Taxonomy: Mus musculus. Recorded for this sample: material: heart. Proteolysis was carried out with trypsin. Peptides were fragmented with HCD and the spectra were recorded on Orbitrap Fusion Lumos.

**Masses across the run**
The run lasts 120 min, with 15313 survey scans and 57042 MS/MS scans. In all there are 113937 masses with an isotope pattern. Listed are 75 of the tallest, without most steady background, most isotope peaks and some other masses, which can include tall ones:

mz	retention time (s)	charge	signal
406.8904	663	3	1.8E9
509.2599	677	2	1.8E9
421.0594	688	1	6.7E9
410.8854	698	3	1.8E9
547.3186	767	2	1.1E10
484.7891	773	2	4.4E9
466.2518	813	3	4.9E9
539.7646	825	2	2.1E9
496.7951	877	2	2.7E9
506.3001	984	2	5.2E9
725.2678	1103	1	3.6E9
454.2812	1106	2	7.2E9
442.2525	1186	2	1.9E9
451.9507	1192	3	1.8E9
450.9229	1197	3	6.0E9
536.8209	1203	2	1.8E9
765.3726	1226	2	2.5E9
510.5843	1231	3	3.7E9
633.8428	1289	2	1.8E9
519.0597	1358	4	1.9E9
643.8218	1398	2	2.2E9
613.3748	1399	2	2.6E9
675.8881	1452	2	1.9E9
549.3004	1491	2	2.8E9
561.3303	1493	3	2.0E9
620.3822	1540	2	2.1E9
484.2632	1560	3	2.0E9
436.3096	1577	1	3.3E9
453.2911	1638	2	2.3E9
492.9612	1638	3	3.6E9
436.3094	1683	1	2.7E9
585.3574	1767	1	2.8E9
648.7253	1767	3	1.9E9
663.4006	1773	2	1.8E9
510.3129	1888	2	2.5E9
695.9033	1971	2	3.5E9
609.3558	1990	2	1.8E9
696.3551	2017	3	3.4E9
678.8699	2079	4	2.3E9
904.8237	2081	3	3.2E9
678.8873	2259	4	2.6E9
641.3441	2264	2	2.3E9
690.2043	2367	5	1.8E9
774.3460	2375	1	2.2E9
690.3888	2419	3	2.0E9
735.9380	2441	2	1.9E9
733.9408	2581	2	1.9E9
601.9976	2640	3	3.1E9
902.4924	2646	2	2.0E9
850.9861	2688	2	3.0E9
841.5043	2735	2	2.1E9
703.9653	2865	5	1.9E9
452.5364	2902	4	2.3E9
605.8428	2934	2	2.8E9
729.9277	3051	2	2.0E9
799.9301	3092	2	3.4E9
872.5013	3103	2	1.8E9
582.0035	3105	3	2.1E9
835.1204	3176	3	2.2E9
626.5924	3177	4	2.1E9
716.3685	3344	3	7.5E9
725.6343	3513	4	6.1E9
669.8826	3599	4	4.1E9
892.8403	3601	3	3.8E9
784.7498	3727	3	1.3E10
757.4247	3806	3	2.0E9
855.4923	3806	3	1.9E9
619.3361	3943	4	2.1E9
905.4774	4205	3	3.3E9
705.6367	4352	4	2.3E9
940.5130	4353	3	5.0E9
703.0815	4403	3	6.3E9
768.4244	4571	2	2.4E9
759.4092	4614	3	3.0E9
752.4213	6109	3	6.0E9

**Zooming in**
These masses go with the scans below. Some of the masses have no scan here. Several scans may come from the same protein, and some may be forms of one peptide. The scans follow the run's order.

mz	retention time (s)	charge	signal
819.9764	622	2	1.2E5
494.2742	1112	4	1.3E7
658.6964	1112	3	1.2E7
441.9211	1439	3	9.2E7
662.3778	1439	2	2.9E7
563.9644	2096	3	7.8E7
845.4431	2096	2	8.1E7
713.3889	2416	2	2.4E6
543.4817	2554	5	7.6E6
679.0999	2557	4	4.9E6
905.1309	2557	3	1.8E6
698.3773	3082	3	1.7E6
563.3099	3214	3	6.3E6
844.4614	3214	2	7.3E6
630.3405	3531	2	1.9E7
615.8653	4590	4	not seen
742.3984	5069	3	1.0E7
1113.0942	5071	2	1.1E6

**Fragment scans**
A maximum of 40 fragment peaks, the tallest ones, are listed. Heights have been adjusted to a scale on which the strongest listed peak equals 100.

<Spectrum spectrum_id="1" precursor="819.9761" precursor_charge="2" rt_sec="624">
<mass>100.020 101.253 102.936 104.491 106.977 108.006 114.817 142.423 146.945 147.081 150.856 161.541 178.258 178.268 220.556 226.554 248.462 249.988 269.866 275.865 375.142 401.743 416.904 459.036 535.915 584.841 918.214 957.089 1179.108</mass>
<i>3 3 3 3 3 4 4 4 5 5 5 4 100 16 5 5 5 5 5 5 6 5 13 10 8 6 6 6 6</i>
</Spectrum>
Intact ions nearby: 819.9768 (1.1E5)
Annotation: nothing assigned
Top candidate: not identified

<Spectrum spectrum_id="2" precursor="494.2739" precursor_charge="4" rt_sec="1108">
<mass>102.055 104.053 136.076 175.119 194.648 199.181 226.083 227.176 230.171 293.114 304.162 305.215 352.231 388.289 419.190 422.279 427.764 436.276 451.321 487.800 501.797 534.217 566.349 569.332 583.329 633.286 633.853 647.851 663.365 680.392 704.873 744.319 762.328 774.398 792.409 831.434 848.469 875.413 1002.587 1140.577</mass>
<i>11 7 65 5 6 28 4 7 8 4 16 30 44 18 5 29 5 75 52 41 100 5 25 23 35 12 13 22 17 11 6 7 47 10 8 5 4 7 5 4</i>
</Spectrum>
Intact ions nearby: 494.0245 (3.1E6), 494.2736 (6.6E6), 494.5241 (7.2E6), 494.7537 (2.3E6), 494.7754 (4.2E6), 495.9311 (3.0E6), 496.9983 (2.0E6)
Annotation: 501.797 (b(6)++), 436.276 (b(5)++), 136.076 (imm Y), 451.321 (y(1)), 352.231 (b(3)++), 583.329 (b(7)++), 305.215 (intact tag), 566.349 (y(2)), 647.851 (b(8)++), 663.365 (y(3)-NH3), 680.392 (y(3)), 102.055 (imm E), 792.409 (y(4)-NH3), 104.053 (imm M), 704.873 (b(9)++), 1002.587 (b(6)), 427.764 (b(5)-NH3++), 293.114 (YE internal)
Top candidate: RK[TMTpro]NPAMYENDK[TMTpro]
Conf.: secure
Alternatives: none in contention
Source protein: Cytochrome b-c1 complex subunit 8 (Uqcrq, Q9CQ69)

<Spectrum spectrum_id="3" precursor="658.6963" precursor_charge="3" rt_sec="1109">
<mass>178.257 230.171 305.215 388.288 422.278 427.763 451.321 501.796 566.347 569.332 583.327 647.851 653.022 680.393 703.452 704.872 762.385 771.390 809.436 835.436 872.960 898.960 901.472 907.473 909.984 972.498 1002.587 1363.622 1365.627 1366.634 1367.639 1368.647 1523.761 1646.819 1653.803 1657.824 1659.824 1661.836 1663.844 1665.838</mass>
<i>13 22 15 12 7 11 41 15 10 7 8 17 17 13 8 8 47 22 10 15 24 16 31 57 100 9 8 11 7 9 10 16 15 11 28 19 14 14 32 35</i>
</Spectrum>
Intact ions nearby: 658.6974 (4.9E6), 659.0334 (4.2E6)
The same neutral mass as scan 2, at another charge and at about the same time. Shared peaks include scan 2's b(6), b(6)++, b(7)++, b(8)++, b(9)++, y(1), y(2) and y(3).
Annotation: 762.385 (b(10)++), 451.321 (y(1)), 647.851 (b(8)++), 653.022 (p-NH3+++), 1368.647 (y(9)-NH3), 305.215 (intact tag), 501.796 (b(6)++), 1523.761 (b(10)), 680.393 (y(3)), 427.763 (b(5)-NH3++), 809.436 (y(4)), 566.347 (y(2)), 972.498 (y(5)), 704.872 (b(9)++), 583.327 (b(7)++), 1002.587 (b(6)), 703.452 (b(3))
Top candidate: RK[TMTpro]NPAMYENDK[TMTpro]
Conf.: secure
Alternatives: none in contention
Source protein: Cytochrome b-c1 complex subunit 8 (Uqcrq, Q9CQ69)

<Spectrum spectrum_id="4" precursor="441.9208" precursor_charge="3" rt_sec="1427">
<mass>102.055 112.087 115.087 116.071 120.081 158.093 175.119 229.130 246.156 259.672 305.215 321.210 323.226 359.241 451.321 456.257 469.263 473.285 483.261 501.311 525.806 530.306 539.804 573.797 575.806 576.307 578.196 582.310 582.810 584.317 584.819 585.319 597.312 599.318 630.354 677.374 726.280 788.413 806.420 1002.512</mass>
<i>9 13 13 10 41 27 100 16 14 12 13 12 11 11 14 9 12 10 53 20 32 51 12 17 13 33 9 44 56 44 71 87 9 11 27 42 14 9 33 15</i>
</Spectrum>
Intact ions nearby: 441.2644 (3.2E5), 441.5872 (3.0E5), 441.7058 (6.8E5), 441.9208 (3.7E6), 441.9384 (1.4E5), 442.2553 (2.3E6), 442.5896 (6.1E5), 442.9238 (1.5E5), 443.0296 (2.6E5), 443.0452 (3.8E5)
Annotation: 175.119 (y(1)), 483.261 (b(6)++), 530.306 (y(5)), 677.374 (y(6)), 120.081 (imm F), 806.420 (y(7)), 158.093 (y(1)-NH3), 630.354 (b(3)-NH3), 501.311 (b(2)-NH3), 229.130 (y(2)-NH3), 246.156 (y(2)), 112.087 (imm R-NH3), 305.215 (intact tag), 259.672 (b(2)++), 539.804 (b(7)++), 359.241 (y(3)), 473.285 (y(4)), 456.257 (y(4)-NH3), 788.413 (y(7)-H2O), 102.055 (imm E)
Top candidate: [TMTpro]-GREFGNLAR
Conf.: secure
Alternatives: none in contention
Source protein: Cytochrome b-c1 complex subunit 8 (Uqcrq, Q9CQ69)

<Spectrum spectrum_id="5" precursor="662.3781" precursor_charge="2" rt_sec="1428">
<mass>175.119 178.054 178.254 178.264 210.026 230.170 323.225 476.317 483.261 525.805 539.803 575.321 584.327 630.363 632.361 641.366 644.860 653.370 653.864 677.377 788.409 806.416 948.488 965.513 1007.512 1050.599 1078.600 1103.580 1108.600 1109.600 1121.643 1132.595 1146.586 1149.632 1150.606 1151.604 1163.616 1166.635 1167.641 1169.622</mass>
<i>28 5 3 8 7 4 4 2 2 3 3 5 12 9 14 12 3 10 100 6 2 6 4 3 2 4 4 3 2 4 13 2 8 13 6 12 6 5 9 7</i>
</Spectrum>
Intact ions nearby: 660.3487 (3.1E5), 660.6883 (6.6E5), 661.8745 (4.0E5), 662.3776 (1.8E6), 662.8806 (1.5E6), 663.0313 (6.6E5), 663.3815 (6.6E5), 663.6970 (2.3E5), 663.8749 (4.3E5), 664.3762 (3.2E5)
The same neutral mass as scan 4, in a different charge state and at about the same time. The peaks in common include scan 4's b(6)++, b(7)++, y(1), y(6) and y(7).
Annotation: 653.864 (p-NH3++), 175.119 (y(1)), 1149.632 (b(8)), 1121.643 (a(8)), 653.370 (p-H2O++), 630.363 (b(3)-NH3), 806.416 (y(7)), 677.377 (y(6)), 575.321 (b(8)++), 1050.599 (a(7)), 948.488 (b(6)-NH3), 1078.600 (b(7)), 539.803 (b(7)++), 965.513 (b(6)), 483.261 (b(6)++), 1132.595 (b(8)-NH3), 788.409 (y(7)-H2O)
Top candidate: [TMTpro]-GREFGNLAR
Conf.: secure
Alternatives: none in contention
Source protein: Cytochrome b-c1 complex subunit 8 (Uqcrq, Q9CQ69)

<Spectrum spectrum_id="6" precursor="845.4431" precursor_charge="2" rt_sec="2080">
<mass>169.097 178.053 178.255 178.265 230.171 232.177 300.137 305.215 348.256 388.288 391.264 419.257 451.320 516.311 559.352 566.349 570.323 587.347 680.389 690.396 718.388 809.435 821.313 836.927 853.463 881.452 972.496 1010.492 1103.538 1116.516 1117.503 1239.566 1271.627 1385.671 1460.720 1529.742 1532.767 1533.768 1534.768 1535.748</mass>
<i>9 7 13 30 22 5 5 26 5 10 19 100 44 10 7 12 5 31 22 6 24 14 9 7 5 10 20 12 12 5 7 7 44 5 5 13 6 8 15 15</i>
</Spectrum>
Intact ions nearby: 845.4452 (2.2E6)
Relative to scan 2, the neutral mass is about 284.19 Da lighter. The peaks in common include scan 2's y(1), y(2) and y(3). Shifted by that mass: scan 2's b(6) to 718.388 (b(4) here).
Annotation: 419.257 (b(1)), 451.320 (y(1)), 1271.627 (y(8)), 587.347 (b(3)), 305.215 (intact tag), 718.388 (b(4)), 680.389 (y(3)), 972.496 (y(5)), 391.264 (a(1)), 809.435 (y(4)), 566.349 (y(2)), 1103.538 (y(6)), 1010.492 (b(6)), 881.452 (b(5)), 516.311 (b(2)), 169.097 (PA internal), 1239.566 (b(8)), 559.352 (a(3)), 836.927 (p-NH3++), 690.396 (a(4)), 300.137 (PAM internal), 853.463 (a(5)), 570.323 (b(3)-NH3)
Top candidate: [TMTpro]-NPAMYENDK[TMTpro]
Conf.: secure
Alternatives: none in contention
Source protein: Cytochrome b-c1 complex subunit 8 (Uqcrq, Q9CQ69)

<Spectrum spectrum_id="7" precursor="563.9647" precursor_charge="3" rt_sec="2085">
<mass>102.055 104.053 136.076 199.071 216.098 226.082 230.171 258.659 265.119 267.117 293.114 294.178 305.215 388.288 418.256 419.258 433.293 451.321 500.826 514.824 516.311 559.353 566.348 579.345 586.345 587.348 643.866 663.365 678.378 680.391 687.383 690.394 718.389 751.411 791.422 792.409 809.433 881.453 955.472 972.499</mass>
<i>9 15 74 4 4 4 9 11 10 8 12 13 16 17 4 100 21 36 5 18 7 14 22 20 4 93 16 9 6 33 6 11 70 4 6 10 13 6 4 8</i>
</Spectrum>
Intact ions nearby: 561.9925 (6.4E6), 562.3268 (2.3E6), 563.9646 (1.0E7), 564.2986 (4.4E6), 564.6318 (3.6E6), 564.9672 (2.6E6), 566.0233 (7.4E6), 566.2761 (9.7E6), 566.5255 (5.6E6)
The same neutral mass as scan 6, at another charge and at about the same time. The peaks in common include scan 6's b(3), b(4), b(5), y(1), y(2), y(3), y(4) and y(5).
Annotation: 419.258 (b(1)), 587.348 (b(3)), 136.076 (imm Y), 718.389 (b(4)), 451.321 (y(1)), 680.391 (y(3)), 566.348 (y(2)), 305.215 (intact tag), 104.053 (imm M), 559.353 (a(3)), 809.433 (y(4)), 293.114 (YE internal), 690.394 (a(4)), 792.409 (y(4)-NH3), 265.119 (YE-CO internal), 663.365 (y(3)-NH3), 102.055 (imm E), 972.499 (y(5)), 516.311 (b(2)), 881.453 (b(5)), 791.422 (y(4)-H2O), 955.472 (y(5)-NH3)
Top candidate: [TMTpro]-NPAMYENDK[TMTpro]
Conf.: secure
Alternatives: none in contention
Source protein: Cytochrome b-c1 complex subunit 8 (Uqcrq, Q9CQ69)

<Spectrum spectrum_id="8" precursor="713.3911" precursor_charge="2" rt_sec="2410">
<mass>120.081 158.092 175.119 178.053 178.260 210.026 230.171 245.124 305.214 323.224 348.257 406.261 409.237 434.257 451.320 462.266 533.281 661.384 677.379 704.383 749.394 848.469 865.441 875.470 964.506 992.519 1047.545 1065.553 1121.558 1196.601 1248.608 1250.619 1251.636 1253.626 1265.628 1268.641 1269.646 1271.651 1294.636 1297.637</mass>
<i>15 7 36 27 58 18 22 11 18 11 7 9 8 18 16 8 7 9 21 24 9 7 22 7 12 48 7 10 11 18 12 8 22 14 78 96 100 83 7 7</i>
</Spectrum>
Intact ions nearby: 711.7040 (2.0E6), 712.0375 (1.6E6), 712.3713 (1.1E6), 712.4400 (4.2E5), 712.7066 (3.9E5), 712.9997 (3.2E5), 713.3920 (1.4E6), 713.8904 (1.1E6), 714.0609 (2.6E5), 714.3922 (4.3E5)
Annotation: 992.519 (y(10)), 175.119 (y(1)), 704.383 (p-H2O++), 865.441 (b(6)), 677.379 (b(4)), 305.214 (intact tag), 434.257 (b(1)), 964.506 (b(7)), 245.124 (y(2)-NH3), 1065.553 (b(8)), 749.394 (y(7)), 406.261 (a(1)), 462.266 (y(4)), 848.469 (y(8)), 158.092 (y(1)-NH3), 1047.545 (b(8)-H2O)
Top candidate: [TMTpro]-EGSVMGVTVSR
Conf.: secure
Alternatives: none in contention
Source protein: Disco-interacting protein 2 homolog B (Dip2b, Q3UH60)

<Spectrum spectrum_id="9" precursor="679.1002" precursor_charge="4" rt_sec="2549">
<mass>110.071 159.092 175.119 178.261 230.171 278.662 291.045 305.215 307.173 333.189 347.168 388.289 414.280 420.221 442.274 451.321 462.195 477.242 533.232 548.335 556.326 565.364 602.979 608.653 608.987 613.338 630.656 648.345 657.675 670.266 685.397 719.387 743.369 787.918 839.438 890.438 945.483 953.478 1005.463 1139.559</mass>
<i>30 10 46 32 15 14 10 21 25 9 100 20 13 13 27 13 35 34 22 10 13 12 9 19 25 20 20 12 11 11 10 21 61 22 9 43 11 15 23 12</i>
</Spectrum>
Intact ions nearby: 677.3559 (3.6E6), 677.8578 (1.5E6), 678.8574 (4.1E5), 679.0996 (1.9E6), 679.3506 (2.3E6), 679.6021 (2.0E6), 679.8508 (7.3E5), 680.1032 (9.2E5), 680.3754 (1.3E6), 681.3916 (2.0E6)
Annotation: 347.168 (y(3)), 743.369 (y(7)), 175.119 (y(1)), 890.438 (y(8)), 462.195 (y(4)), 477.242 (b(6)++), 110.071 (imm H), 442.274 (b(1)), 307.173 (b(3)++), 608.987 (b(10)+++ M+1), 1005.463 (y(9)), 533.232 (y(5)), 787.918 (y(11)++), 719.387 (y(10)++), 305.215 (intact tag), 613.338 (b(3)), 608.653 (b(10)+++), 953.478 (b(6)), 278.662 (b(2)++), 420.221 (b(5)++), 414.280 (a(1)), 1139.559 (b(7)), 657.675 (b(11)+++), 548.335 (K[TMTpro]D internal), 685.397 (HK[TMTpro]D internal), 159.092 (imm W), 839.438 (b(5))
Top candidate: [TMTpro]-HNGPENWHK[TMTpro]DFPIAN[Deamidated]GDR
Conf.: secure
Alternatives: none in contention
Source protein: Carbonic anhydrase 2 (Ca2, P00920)

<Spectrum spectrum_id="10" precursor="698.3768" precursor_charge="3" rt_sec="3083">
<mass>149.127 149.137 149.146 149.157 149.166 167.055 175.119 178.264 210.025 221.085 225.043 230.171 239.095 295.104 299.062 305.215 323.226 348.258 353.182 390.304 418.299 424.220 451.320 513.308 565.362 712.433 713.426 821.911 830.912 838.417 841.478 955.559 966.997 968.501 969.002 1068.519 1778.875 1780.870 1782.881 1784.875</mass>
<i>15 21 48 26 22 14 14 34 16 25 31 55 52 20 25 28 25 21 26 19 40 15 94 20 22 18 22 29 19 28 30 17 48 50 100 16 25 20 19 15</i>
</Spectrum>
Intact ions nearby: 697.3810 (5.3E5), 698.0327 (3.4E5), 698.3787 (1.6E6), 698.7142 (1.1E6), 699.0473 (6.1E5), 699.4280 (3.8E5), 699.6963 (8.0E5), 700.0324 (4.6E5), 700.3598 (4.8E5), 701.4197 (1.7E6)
Annotation: 451.320 (y(1)), 418.299 (b(1)), 821.911 (b(11)++), 838.417 (y(11)++), 305.215 (intact tag), 513.308 (y(6)++), 390.304 (a(1)), 1068.519 (b(6))
Top candidate: [TMTpro]-IYEENDRGVFDK[TMTpro]
Conf.: probable
Alternatives: none in contention
Source protein: Secretogranin-3 (Scg3, P47867)

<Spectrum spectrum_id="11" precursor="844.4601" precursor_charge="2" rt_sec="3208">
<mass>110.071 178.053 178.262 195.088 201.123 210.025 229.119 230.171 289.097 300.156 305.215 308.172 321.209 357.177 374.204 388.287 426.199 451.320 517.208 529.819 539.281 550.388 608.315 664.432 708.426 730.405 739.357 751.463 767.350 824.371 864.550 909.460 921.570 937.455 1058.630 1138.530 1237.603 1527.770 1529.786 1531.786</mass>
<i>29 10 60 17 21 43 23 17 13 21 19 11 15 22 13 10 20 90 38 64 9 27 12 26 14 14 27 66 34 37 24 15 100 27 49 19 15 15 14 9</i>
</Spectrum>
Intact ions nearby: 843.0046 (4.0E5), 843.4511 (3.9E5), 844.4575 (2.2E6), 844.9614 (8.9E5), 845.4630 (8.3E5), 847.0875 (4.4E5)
Annotation: 921.570 (y(6)), 451.320 (y(1)), 751.463 (y(4)), 529.819 (y(7)++), 1058.630 (y(7)), 517.208 (b(5)), 824.371 (b(8)), 767.350 (b(7)), 110.071 (imm H), 550.388 (y(2)), 739.357 (a(7)), 937.455 (b(9)), 664.432 (y(3)), 864.550 (y(5)), 229.119 (b(2)), 357.177 (b(4)), 300.156 (b(3)), 201.123 (a(2)), 1138.530 (b(11)), 305.215 (intact tag), 195.088 (HG internal), 1237.603 (b(12)), 909.460 (a(9)), 730.405 (y(11)++), 289.097 (AGC[Carbamidomethyl] internal), 308.172 (IHG internal)
Top candidate: DLAGC[Carbamidomethyl]IHGLSNVK[TMTpro]
Conf.: secure
Alternatives: none in contention
Source protein: Isocitrate dehydrogenase [NADP], mitochondrial (Idh2, P54071)

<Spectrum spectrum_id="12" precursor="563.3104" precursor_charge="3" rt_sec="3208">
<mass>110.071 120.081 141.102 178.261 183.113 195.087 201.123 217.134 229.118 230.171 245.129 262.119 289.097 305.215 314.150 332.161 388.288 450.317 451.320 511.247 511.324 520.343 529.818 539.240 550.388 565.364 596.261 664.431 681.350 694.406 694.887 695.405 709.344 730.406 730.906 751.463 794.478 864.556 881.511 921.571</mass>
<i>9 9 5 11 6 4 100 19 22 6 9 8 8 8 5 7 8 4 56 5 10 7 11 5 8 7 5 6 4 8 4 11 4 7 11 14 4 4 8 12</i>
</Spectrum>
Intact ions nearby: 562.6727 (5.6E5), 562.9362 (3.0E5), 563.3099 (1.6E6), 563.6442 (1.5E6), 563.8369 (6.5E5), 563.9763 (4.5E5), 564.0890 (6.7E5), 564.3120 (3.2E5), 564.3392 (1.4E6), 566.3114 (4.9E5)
The same neutral mass as scan 11, at another charge and at about the same time. Shared peaks include scan 11's y(1), y(2), y(3), y(4), y(5), y(6), y(7)++ and y(11)++.
Annotation: 201.123 (a(2)), 451.320 (y(1)), 229.118 (b(2)), 751.463 (y(4)), 921.571 (y(6)), 730.906 (y(11)++ M+1), 529.818 (y(7)++), 110.071 (imm H), 550.388 (y(2)), 305.215 (intact tag), 289.097 (AGC[Carbamidomethyl] internal), 730.406 (y(11)++), 664.431 (y(3)), 694.887 (y(10)++), 864.556 (y(5)), 195.087 (HG internal)
Top candidate: DLAGC[Carbamidomethyl]IHGLSNVK[TMTpro]
Conf.: secure
Alternatives: none in contention
Source protein: Isocitrate dehydrogenase [NADP], mitochondrial (Idh2, P54071)

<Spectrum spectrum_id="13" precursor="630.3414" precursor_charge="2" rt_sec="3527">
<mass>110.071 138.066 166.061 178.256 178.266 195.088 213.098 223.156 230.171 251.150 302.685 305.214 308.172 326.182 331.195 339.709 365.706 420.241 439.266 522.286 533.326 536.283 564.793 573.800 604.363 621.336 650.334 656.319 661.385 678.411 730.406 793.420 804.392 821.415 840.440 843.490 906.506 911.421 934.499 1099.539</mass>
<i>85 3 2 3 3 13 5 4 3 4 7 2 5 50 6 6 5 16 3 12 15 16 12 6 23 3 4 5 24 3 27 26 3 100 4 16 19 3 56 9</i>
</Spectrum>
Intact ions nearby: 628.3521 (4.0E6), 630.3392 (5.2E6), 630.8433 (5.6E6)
Annotation: 821.415 (b(5)), 110.071 (imm H), 934.499 (b(6)), 326.182 (y(3)), 793.420 (a(5)), 661.385 (b(4)), 604.363 (b(3)), 906.506 (a(6)), 420.241 (b(1)), 536.283 (b(7)++), 533.326 (b(2)), 195.088 (HG internal), 564.793 (b(8)++), 308.172 (y(3)-H2O), 656.319 (y(6)), 251.150 (IH internal), 840.440 (y(8)), 223.156 (IH-CO internal), 621.336 (p-H2O++), 439.266 (y(4)), 305.214 (intact tag)
Top candidate: [TMTpro]-DLAGC[Carbamidomethyl]IHGL
Conf.: secure
Alternatives: none in contention
Source protein: Isocitrate dehydrogenase [NADP], mitochondrial (Idh2, P54071)

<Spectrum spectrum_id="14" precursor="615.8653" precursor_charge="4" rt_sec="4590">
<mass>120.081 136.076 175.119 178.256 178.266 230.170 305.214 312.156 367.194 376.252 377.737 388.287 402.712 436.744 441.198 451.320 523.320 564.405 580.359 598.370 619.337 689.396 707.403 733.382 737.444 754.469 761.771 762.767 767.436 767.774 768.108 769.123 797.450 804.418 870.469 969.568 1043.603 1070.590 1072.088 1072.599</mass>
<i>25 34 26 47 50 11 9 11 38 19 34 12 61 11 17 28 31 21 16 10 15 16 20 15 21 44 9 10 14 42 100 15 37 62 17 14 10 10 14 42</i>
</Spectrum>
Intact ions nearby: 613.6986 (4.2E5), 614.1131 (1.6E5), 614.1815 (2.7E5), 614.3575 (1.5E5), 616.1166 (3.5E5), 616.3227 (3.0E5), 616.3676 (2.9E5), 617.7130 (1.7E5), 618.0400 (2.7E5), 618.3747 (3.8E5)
Annotation: 754.469 (y(6)), 797.450 (b(9)++), 377.737 (y(6)++), 136.076 (imm Y), 523.320 (b(2)), 175.119 (y(1)), 120.081 (imm F), 737.444 (y(6)-NH3), 707.403 (b(4)), 376.252 (b(1)), 870.469 (b(5)), 689.396 (b(4)-H2O), 580.359 (PNVLR internal), 969.568 (y(14)++), 305.214 (intact tag)
Top candidate: [TMTpro]-AFPSYFSK[TMTpro]GIPNVLRR
Conf.: probable
Alternatives: none in contention
Source protein: Cytochrome b-c1 complex subunit 8 (Uqcrq, Q9CQ69)

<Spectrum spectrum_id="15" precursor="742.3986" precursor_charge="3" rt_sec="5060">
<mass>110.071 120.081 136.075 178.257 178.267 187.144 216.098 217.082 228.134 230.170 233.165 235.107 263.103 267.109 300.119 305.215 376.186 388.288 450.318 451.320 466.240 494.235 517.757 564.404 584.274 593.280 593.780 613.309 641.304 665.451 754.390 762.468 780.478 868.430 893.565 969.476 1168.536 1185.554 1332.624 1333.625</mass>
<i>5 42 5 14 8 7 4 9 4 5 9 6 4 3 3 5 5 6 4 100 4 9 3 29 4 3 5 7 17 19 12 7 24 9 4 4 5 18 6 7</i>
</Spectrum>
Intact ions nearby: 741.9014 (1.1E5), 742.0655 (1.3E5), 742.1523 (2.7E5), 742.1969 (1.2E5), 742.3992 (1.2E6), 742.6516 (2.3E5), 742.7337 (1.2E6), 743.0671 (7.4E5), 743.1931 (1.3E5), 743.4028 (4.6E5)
Annotation: 451.320 (y(1)), 120.081 (imm F), 564.404 (y(2)), 780.478 (y(4)), 665.451 (y(3)), 1185.554 (b(10)), 641.304 (b(5)), 754.390 (b(6)), 217.082 (TD internal), 494.235 (b(4)), 868.430 (b(7)), 762.468 (y(4)-H2O), 1333.625 (b(11) M+1), 613.309 (a(5)), 1332.624 (b(11)), 235.107 (DF-CO internal), 376.186 (DFL internal), 1168.536 (b(10)-NH3), 305.215 (intact tag), 110.071 (imm H), 893.565 (y(5)), 466.240 (a(4)), 969.476 (b(8)), 263.103 (DF internal), 228.134 (b(2)), 216.098 (NT internal), 584.274 (b(10)-H2O++), 267.109 (EH internal), 593.280 (b(10)++)
Top candidate: LNEHFLNTTDFLDTIK[TMTpro]
Conf.: secure
Alternatives: none in contention
Source protein: Isocitrate dehydrogenase [NADP], mitochondrial (Idh2, P54071)

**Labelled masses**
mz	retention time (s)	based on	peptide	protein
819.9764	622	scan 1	unassigned	-
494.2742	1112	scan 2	RK[TMTpro]NPAMYENDK[TMTpro]	Uqcrq
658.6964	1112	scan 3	RK[TMTpro]NPAMYENDK[TMTpro]	Uqcrq
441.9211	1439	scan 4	[TMTpro]-GREFGNLAR	Uqcrq
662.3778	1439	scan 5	[TMTpro]-GREFGNLAR	Uqcrq
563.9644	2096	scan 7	[TMTpro]-NPAMYENDK[TMTpro]	Uqcrq
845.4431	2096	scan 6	[TMTpro]-NPAMYENDK[TMTpro]	Uqcrq
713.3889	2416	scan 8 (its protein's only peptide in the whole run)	[TMTpro]-EGSVMGVTVSR	Dip2b (rests on one peptide)
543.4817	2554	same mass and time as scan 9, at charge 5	[TMTpro]-HNGPENWHK[TMTpro]DFPIAN[Deamidated]GDR	Ca2
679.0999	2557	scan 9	[TMTpro]-HNGPENWHK[TMTpro]DFPIAN[Deamidated]GDR	Ca2
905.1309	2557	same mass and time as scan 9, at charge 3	[TMTpro]-HNGPENWHK[TMTpro]DFPIAN[Deamidated]GDR	Ca2
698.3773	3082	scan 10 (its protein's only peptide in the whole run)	[TMTpro]-IYEENDRGVFDK[TMTpro]	Scg3 (rests on one peptide)
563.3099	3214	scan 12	DLAGC[Carbamidomethyl]IHGLSNVK[TMTpro]	Idh2
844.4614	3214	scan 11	DLAGC[Carbamidomethyl]IHGLSNVK[TMTpro]	Idh2
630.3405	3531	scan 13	[TMTpro]-DLAGC[Carbamidomethyl]IHGL	Idh2
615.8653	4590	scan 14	[TMTpro]-AFPSYFSK[TMTpro]GIPNVLRR	Uqcrq
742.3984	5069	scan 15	LNEHFLNTTDFLDTIK[TMTpro]	Idh2
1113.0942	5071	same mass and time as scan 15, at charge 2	LNEHFLNTTDFLDTIK[TMTpro]	Idh2

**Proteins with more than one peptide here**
- Scans 2, 3, 4, 5, 6, 7 and 14: 4 peptides of Cytochrome b-c1 complex subunit 8 (Uqcrq, Q9CQ69). These scans cover residues 2-10, 26-41 and 72-82 of its 82 residues.
- Scans 11, 12, 13 and 15: 3 peptides of Isocitrate dehydrogenase [NADP], mitochondrial (Idh2, P54071). These scans cover residues 414-442 of its 452 residues.